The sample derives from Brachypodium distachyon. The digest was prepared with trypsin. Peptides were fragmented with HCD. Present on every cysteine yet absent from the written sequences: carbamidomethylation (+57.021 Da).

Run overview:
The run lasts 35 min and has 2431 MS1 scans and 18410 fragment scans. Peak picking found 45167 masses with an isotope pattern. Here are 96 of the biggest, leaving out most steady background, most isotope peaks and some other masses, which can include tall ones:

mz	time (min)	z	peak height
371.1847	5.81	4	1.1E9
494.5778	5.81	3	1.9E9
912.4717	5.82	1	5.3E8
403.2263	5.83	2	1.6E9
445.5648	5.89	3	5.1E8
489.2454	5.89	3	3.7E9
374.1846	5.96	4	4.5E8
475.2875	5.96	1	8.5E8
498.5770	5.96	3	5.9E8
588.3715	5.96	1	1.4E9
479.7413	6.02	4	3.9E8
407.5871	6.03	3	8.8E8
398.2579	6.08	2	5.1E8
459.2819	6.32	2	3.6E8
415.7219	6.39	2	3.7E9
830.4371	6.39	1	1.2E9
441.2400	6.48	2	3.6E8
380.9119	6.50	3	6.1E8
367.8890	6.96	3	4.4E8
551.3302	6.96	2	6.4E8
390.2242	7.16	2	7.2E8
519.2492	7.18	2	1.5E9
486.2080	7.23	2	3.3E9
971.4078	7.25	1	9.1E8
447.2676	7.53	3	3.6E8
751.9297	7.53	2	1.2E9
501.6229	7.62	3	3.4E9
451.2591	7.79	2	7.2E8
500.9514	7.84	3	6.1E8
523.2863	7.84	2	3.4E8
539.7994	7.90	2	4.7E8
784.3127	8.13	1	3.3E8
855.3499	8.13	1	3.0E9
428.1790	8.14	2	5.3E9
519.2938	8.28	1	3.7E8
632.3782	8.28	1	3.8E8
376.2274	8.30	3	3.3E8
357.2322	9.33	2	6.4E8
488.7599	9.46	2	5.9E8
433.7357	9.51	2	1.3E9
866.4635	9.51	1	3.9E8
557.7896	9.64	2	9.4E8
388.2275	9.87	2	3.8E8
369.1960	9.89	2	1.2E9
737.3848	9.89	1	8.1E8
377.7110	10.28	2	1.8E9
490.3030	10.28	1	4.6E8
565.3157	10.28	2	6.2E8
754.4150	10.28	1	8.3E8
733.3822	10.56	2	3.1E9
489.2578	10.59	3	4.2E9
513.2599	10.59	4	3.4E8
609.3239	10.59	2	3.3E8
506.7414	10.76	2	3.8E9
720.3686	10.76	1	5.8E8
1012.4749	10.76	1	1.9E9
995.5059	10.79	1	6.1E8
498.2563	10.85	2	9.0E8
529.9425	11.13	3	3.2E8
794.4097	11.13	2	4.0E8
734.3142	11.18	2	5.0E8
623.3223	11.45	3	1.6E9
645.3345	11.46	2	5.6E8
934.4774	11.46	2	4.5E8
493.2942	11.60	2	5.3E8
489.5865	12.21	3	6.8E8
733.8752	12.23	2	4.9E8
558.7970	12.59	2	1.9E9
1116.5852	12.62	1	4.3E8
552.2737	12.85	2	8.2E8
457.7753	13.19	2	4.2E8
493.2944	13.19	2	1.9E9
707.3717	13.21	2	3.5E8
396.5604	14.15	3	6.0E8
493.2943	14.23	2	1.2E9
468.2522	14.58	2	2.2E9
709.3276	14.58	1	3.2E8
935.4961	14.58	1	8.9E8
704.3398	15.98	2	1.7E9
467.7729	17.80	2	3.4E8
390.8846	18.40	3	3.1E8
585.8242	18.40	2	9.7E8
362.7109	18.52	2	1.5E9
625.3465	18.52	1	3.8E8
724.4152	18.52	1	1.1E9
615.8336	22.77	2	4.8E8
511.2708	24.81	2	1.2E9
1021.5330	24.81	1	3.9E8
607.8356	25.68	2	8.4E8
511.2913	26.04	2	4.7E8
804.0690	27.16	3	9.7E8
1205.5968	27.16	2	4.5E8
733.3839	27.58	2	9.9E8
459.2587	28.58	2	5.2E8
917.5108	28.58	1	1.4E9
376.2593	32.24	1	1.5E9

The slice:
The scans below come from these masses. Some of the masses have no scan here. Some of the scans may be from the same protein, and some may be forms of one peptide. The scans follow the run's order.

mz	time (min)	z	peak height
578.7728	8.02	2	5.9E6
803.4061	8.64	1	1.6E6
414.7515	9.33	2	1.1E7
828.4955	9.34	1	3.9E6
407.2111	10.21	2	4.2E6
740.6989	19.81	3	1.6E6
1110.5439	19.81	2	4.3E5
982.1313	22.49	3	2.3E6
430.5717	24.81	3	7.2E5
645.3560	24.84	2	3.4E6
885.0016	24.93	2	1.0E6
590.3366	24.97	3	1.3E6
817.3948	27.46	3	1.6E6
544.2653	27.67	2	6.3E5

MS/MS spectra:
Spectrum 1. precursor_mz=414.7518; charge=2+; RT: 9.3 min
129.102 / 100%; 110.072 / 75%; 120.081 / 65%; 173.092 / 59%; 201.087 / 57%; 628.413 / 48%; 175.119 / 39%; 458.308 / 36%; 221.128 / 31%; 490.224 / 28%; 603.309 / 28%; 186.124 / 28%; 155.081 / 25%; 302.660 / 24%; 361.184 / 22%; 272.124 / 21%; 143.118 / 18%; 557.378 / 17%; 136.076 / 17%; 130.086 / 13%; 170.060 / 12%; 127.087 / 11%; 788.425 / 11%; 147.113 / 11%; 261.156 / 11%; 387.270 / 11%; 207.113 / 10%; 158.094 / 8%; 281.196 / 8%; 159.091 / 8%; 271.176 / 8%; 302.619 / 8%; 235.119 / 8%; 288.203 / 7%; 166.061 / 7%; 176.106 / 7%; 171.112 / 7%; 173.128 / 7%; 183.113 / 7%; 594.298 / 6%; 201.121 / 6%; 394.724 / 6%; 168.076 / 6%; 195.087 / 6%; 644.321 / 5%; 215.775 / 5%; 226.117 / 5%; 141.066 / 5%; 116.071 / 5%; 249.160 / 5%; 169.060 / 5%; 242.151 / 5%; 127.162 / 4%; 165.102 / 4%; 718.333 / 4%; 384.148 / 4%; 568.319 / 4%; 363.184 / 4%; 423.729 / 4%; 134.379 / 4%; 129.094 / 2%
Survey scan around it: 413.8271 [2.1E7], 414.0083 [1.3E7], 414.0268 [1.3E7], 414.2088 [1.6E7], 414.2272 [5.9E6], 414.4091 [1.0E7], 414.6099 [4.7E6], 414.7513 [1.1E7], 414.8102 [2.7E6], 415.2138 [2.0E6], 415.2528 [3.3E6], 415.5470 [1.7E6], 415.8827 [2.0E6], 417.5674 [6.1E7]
Peptide: AEAVAVLR
Posterior probability: 0.99
Protein: Amine oxidase domain-containing protein (BRADI_3g20677v3, A0A0Q3I6A4)
Labelled peaks:
175.12 y1
288.20 y2
387.27 y3
458.31 y4
557.38 y5
628.41 y6
201.09 b2
272.12 b3
158.09 y1-17
271.18 y2-17
173.09 a2
242.15 internal AVA

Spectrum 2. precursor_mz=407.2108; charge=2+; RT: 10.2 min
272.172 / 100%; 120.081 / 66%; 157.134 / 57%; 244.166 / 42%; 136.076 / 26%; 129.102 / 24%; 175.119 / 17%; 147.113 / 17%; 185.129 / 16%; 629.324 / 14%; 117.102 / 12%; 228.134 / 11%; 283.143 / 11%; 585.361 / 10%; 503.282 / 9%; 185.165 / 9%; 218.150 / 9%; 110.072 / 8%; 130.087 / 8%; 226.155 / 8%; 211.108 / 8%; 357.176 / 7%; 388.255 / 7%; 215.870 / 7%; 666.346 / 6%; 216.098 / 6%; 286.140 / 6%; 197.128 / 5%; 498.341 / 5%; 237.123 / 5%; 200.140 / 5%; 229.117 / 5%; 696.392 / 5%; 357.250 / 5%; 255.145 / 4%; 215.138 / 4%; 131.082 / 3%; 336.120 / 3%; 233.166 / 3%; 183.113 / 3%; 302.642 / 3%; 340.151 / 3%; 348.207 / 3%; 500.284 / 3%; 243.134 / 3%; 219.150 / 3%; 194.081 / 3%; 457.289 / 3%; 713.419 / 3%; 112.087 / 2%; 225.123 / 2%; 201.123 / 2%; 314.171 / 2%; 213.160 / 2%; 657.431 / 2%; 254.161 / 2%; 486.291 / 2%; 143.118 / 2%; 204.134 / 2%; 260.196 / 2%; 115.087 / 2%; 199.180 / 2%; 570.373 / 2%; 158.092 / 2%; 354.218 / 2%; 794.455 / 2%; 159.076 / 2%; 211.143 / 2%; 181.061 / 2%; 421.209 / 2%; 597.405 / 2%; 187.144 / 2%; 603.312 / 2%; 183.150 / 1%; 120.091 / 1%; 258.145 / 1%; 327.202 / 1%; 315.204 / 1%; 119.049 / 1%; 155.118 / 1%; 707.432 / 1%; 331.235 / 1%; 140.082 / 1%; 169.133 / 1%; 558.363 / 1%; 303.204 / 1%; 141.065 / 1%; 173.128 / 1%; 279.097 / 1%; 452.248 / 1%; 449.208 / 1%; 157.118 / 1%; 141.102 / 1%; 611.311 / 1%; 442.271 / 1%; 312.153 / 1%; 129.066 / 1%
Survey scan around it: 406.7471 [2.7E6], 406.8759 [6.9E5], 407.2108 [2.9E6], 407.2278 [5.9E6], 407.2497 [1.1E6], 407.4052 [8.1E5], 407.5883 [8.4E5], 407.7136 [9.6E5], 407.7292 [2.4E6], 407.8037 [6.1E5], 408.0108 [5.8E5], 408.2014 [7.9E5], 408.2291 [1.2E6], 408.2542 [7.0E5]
Peptide: FYDGLAK
Posterior probability: 0.99
Protein: Protein transport protein SEC23 (LOC100828636, I1ILU9)
Labelled peaks:
147.11 y1
218.15 y2
331.24 y3
388.26 y4
503.28 y5
666.35 y6
129.10 y1-18
130.09 y1-17
200.14 y2-18
201.12 y2-17
283.14 a2
286.14 internal DGL
336.12 internal YDG
357.18 internal DGLA
120.08 imm(F)
136.08 imm(Y)

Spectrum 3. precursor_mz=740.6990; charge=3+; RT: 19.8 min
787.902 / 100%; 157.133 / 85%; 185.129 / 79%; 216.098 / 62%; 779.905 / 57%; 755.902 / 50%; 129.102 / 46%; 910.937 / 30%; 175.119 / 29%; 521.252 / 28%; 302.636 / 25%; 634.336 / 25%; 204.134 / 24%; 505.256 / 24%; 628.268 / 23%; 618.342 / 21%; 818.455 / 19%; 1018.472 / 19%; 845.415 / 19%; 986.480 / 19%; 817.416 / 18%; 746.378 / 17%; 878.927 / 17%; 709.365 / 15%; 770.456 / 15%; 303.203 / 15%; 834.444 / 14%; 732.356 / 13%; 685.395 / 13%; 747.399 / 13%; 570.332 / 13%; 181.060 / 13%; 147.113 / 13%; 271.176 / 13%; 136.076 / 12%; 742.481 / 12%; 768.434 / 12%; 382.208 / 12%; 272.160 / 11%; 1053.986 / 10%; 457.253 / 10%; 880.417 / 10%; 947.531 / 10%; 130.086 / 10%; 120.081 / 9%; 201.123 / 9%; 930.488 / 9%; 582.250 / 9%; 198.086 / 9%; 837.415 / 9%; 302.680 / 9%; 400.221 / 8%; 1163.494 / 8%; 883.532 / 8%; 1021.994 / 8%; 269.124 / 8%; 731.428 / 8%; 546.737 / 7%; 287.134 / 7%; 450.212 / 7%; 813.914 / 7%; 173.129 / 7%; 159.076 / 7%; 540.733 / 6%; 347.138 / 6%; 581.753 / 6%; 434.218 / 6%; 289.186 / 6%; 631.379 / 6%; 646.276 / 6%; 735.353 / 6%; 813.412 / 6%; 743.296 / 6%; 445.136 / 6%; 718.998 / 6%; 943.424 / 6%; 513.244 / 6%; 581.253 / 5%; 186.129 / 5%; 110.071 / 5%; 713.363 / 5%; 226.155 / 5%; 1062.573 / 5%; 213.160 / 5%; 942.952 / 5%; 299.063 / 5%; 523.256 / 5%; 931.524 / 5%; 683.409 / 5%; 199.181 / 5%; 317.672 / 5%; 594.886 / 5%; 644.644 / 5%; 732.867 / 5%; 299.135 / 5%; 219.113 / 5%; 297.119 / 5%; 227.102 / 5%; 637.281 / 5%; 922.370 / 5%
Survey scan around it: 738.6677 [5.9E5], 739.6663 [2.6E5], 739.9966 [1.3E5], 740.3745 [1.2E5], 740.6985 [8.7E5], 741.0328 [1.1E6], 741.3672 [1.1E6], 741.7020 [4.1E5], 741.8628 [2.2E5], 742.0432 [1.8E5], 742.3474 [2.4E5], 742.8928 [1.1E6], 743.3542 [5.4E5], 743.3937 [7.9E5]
Peptide: LASQMDPSGRDDISILAM[Oxidation]QR
Posterior probability: 0.95
Protein: Amine oxidase domain-containing protein (BRADI_3g20677v3, A0A0Q3I6A4)
Labelled peaks:
175.12 y1
450.21 y3
521.25 y4
634.34 y5
317.67 y5(2+)
834.44 y7
947.53 y8
1062.57 y9
787.90 y14(2+)
845.42 y15(2+)
910.94 y16(2+)
1018.47 y18(2+)
1053.99 y19(2+)
185.13 b2
272.16 b3
400.22 b4
646.28 b6
637.28 b12(2+)
457.25 y4-64
570.33 y5-64
770.46 y7-64
817.42 y7-17
883.53 y8-64
755.90 y14-64(2+)
813.41 y15-64(2+)
986.48 y18-64(2+)
1021.99 y19-64(2+)
382.21 b4-18
513.24 b5-18
628.27 b6-18
157.13 a2
269.12 internal ASQ-18
287.13 internal ASQ
347.14 internal SQM
813.91 y15-64(2+) iso1

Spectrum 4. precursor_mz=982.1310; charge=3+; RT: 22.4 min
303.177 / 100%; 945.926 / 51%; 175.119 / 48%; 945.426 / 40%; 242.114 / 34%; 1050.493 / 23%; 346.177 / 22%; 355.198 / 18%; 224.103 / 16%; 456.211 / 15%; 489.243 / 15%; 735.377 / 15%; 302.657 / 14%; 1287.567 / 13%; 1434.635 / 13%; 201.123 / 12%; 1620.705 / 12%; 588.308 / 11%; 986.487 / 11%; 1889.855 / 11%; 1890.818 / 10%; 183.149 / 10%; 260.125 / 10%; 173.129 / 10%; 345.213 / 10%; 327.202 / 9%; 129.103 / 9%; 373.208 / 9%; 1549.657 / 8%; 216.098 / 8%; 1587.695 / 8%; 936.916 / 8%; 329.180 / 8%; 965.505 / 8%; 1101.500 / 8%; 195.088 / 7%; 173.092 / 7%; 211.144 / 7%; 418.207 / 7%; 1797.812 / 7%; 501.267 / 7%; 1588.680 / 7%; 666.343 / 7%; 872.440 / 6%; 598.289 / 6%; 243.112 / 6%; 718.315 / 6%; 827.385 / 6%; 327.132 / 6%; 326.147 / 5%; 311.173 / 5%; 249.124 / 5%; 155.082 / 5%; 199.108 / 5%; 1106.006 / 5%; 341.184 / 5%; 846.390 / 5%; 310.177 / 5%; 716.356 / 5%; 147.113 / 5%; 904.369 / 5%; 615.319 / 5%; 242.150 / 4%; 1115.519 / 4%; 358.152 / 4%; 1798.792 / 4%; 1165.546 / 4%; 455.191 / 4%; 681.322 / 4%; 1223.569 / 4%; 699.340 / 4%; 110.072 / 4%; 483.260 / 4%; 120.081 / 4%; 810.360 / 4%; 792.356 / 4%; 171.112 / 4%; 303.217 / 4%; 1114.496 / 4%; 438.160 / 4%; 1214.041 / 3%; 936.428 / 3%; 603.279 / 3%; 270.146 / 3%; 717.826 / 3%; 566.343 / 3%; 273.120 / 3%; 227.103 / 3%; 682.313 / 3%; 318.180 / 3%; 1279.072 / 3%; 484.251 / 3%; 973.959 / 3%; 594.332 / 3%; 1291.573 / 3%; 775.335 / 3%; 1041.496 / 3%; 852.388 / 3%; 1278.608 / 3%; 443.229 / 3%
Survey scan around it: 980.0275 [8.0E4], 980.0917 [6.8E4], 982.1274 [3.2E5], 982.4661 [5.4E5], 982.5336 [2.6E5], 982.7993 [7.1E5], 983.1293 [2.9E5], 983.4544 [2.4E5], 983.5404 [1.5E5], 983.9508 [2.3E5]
Peptide: ATSLQNTEPLPTAADFGEDNHFVADQR
Posterior probability: 0.99
Protein: Amine oxidase domain-containing protein (BRADI_3g20677v3, A0A0Q3I6A4)
Labelled peaks:
175.12 y1
303.18 y2
418.21 y3
489.24 y4
588.31 y5
735.38 y6
872.44 y7
986.49 y8
1101.50 y9
1287.57 y11
1434.64 y12
717.83 y12(2+)
1549.66 y13
775.34 y13(2+)
1620.71 y14
1889.86 y17
945.43 y17(2+)
1050.49 y19(2+)
1165.55 y21(2+)
173.09 b2
260.13 b3
373.21 b4
501.27 b5
615.32 b6
716.36 b7
936.43 y17-18(2+)
936.92 y17-17(2+)
1041.50 y19-18(2+)
1106.01 y20-18(2+)
1214.04 y22-17(2+)
155.08 b2-18
242.11 b3-18
355.20 b4-18
483.26 b5-18
598.29 b6-17
699.34 b7-17
827.39 b8-18
345.21 a4
171.11 internal VA
173.13 internal SL-28
183.15 internal PL-28
199.11 internal PT
201.12 internal SL
211.14 internal PL
216.10 internal NT
227.10 internal EP
242.15 internal LQ
270.15 internal PTA
311.17 internal SLQ-18
318.18 internal FVA
329.18 internal SLQ
341.18 internal PTAA
443.23 internal SLQN
456.21 internal PTAAD
603.28 internal PTAADF
110.07 imm(H)
120.08 imm(F)
945.93 y17(2+) iso1

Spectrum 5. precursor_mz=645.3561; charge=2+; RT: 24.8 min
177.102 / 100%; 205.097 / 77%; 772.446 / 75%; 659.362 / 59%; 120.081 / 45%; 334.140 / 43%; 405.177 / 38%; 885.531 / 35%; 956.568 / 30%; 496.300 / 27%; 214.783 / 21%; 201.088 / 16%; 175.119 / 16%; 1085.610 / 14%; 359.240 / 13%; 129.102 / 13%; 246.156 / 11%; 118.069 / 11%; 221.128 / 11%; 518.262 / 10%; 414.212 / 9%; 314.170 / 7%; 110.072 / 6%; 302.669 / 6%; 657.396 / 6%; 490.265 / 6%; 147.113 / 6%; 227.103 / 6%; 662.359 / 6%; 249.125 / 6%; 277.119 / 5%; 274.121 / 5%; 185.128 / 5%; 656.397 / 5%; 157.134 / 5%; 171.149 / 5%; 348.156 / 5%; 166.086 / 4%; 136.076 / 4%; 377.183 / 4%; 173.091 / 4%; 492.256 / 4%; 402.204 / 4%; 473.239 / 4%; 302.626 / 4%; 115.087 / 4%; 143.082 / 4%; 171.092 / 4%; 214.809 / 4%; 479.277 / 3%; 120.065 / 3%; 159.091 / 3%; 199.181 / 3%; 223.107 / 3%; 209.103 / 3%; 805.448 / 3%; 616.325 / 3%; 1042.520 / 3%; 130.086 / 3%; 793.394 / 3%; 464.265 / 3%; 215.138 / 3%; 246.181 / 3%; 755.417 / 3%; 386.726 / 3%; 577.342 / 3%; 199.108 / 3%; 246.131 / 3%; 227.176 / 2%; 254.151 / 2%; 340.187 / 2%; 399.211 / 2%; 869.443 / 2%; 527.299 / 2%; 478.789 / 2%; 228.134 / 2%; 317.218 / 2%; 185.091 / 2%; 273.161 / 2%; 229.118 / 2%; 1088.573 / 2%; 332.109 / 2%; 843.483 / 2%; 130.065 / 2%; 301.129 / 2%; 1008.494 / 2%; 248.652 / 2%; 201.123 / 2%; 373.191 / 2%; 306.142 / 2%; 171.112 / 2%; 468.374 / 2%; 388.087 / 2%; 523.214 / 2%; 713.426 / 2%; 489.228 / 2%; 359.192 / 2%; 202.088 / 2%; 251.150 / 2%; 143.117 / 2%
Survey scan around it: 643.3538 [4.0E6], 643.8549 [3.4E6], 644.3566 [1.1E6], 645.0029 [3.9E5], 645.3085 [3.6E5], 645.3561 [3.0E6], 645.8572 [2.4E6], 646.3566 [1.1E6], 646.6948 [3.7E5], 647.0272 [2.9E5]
Peptide: GFEAIIYHIAR
Posterior probability: 0.99
Protein: Amine oxidase domain-containing protein (BRADI_3g20677v3, A0A0Q3I6A4)
Labelled peaks:
175.12 y1
246.16 y2
359.24 y3
496.30 y4
659.36 y5
772.45 y6
386.73 y6(2+)
885.53 y7
956.57 y8
478.79 y8(2+)
1085.61 y9
205.10 b2
334.14 b3
405.18 b4
518.26 b5
479.28 y4-17
755.42 y6-17
177.10 a2
306.14 a3
377.18 a4
490.27 a5
157.13 internal AI-28
173.09 internal EA-28
185.13 internal AI
199.18 internal II-28
201.09 internal EA
227.18 internal II
249.13 internal FE-28
251.15 internal HI
277.12 internal FE
301.13 internal YH
314.17 internal EAI
348.16 internal FEA
414.21 internal IYH
527.30 internal IIYH
110.07 imm(H)
120.08 imm(F)
136.08 imm(Y)

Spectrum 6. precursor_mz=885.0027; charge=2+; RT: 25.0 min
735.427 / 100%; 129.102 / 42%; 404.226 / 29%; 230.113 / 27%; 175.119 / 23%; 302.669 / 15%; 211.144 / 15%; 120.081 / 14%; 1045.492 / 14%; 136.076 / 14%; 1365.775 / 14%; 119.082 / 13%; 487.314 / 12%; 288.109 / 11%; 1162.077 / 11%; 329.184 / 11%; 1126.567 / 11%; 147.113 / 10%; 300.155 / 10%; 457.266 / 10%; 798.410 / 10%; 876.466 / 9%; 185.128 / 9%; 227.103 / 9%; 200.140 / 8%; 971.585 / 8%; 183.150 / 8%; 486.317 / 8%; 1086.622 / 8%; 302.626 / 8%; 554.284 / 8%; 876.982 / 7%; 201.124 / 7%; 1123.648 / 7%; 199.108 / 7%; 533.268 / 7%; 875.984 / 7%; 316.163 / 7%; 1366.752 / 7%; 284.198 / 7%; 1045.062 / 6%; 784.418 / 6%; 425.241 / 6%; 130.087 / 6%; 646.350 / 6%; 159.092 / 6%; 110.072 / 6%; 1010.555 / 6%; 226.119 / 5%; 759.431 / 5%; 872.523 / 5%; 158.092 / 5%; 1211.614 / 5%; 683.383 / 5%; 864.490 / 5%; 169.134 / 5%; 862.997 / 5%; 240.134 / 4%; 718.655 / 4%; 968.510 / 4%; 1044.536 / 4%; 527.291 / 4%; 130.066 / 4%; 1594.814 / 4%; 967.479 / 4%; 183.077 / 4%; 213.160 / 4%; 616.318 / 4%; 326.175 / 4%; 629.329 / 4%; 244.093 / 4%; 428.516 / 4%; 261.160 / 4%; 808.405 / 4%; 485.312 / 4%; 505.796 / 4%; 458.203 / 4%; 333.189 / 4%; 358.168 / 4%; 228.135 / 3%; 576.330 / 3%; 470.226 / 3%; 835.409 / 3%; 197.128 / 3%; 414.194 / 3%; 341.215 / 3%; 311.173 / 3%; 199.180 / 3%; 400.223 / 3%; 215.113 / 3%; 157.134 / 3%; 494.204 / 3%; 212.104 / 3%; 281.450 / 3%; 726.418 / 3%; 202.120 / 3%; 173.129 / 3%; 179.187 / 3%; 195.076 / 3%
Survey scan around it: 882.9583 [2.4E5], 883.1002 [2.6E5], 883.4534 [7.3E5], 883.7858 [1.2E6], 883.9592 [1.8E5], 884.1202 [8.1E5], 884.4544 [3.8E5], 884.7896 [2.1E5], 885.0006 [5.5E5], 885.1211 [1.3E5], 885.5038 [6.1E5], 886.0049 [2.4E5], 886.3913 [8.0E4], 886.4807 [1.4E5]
Peptide: LADAGVRDVLILEATGR
Posterior probability: 0.99
Protein: Amine oxidase domain-containing protein (BRADI_3g20677v3, A0A0Q3I6A4)
Labelled peaks:
175.12 y1
333.19 y3
404.23 y4
533.27 y5
646.35 y6
759.43 y7
872.52 y8
971.59 y9
1086.62 y10
735.43 y14(2+)
185.13 b2
300.16 b3
683.38 b7
798.41 b8
1010.56 b10
1123.65 b11
1365.78 b13
158.09 y1-17
215.11 y2-17
316.16 y3-17
629.33 y6-17
726.42 y14-18(2+)
784.42 y15-17(2+)
157.13 a2
875.98 precursor-18(2+)
212.10 internal ATG-18
228.14 internal AGV
230.11 internal ATG
244.09 internal DAG

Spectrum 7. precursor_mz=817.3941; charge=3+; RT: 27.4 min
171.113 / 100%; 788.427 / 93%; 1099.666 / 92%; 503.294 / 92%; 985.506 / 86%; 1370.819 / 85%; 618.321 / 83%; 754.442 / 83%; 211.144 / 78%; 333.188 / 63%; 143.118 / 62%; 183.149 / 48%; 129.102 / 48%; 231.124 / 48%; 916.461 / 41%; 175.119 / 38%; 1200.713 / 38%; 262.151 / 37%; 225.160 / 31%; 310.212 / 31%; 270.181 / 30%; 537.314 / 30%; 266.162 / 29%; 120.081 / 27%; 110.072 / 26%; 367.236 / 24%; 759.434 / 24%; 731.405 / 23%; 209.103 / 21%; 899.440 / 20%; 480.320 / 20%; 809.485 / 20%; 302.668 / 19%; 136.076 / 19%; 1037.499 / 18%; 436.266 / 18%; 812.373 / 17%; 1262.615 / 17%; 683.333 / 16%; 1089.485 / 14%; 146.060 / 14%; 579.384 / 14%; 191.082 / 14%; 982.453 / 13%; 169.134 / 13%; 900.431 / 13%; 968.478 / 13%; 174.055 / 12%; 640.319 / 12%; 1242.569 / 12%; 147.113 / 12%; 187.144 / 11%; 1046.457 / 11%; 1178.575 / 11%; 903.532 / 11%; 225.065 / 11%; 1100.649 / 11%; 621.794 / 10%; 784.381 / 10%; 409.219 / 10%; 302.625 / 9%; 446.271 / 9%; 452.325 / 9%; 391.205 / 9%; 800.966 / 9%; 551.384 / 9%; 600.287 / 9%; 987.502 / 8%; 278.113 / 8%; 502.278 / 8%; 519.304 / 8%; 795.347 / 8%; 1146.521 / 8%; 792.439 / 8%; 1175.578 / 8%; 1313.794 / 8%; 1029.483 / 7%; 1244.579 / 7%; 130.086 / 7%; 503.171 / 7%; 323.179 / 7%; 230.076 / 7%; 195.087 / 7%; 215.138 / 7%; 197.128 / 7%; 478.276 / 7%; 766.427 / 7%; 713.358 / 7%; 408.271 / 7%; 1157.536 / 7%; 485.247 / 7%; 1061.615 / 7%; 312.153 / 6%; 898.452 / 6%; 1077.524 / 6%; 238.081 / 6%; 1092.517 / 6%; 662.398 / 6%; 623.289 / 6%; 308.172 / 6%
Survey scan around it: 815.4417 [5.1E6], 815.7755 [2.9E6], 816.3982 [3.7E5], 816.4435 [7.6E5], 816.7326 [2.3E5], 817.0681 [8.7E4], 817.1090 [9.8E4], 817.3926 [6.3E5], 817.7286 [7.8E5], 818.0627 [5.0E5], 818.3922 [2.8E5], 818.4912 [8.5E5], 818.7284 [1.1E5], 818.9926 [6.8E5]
Peptide: LFNHQPNGPTTPVDM[Oxidation]ALDYFR picked at isotope +1
Posterior probability: 0.55
Other contenders: LFNHQPN[Deamidated]GPTTPVDM[Oxidation]ALDYFR (0.05); something unlisted (0.40)
The 1 Da shift has two readings: isotope or deamidation.
Protein: Amine oxidase domain-containing protein (BRADI_3g20677v3, A0A0Q3I6A4), if the peptide is right
Labelled peaks under the best match:
175.12 y1
485.25 y3
713.36 y5
1046.46 y8
1242.57 y10
621.79 y10(2+)
640.32 b5
1178.58 y10-64
1029.48 y18-17(2+)
623.29 b5-17
312.15 b5-17(2+)
110.07 imm(H)
120.08 imm(F)
136.08 imm(Y)

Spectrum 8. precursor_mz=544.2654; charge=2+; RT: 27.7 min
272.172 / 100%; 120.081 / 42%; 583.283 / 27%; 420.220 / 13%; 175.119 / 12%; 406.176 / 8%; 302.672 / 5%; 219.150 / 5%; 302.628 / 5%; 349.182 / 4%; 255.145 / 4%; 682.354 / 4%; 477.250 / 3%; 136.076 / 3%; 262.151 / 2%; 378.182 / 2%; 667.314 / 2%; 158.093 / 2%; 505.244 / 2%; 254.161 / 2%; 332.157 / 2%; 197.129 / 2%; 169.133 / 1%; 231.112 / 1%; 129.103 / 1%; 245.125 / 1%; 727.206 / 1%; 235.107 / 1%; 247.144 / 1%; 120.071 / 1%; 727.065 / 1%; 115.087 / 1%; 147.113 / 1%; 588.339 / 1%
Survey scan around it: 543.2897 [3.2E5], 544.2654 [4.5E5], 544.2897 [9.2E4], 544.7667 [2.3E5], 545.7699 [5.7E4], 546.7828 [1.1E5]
Peptide: [Gln->pyro-Glu]-QFFVYASSR
Posterior probability: 0.99
Protein: Amine oxidase domain-containing protein (BRADI_3g20677v3, A0A0Q3I6A4)
Labelled peaks:
175.12 y1
262.15 y2
349.18 y3
420.22 y4
583.28 y5
682.35 y6
406.18 b3
505.24 b4
158.09 y1-17
245.13 y2-17
332.16 y3-17
231.11 a2
378.18 a3
477.25 a4
219.15 internal FV-28
235.11 internal YA
247.14 internal FV
120.08 imm(F)
136.08 imm(Y)

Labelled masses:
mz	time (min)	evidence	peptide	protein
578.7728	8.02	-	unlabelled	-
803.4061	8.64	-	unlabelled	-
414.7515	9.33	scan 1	AEAVAVLR	Amine oxidase domain-containing protein (A0A0Q3I6A4)
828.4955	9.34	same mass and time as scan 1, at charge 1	AEAVAVLR	Amine oxidase domain-containing protein (A0A0Q3I6A4)
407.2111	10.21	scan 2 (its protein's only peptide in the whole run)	FYDGLAK	Protein transport protein SEC23 (I1ILU9) (rests on one peptide)
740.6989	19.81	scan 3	LASQMDPSGRDDISILAM[Oxidation]QR	Amine oxidase domain-containing protein (A0A0Q3I6A4)
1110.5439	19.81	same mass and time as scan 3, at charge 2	LASQMDPSGRDDISILAM[Oxidation]QR	Amine oxidase domain-containing protein (A0A0Q3I6A4)
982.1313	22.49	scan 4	ATSLQNTEPLPTAADFGEDNHFVADQR	Amine oxidase domain-containing protein (A0A0Q3I6A4)
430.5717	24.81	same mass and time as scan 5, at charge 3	GFEAIIYHIAR	Amine oxidase domain-containing protein (A0A0Q3I6A4)
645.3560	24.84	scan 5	GFEAIIYHIAR	Amine oxidase domain-containing protein (A0A0Q3I6A4)
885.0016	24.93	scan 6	LADAGVRDVLILEATGR	Amine oxidase domain-containing protein (A0A0Q3I6A4)
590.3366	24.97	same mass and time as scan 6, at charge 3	LADAGVRDVLILEATGR	Amine oxidase domain-containing protein (A0A0Q3I6A4)
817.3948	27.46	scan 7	LFNHQPNGPTTPVDM[Oxidation]ALDYFR picked at isotope +1 (uncertain)	Amine oxidase domain-containing protein (A0A0Q3I6A4), if the peptide is right
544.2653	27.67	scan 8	[Gln->pyro-Glu]-QFFVYASSR	Amine oxidase domain-containing protein (A0A0Q3I6A4)

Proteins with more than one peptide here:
- Scans 1, 3, 4, 5, 6 and 8: 6 peptides of Amine oxidase domain-containing protein (BRADI_3g20677v3, A0A0Q3I6A4). These scans cover residues 47-63, 140-159, 191-228, 331-339 and 381-388 of its 493 residues. Scan 7 may belong here too.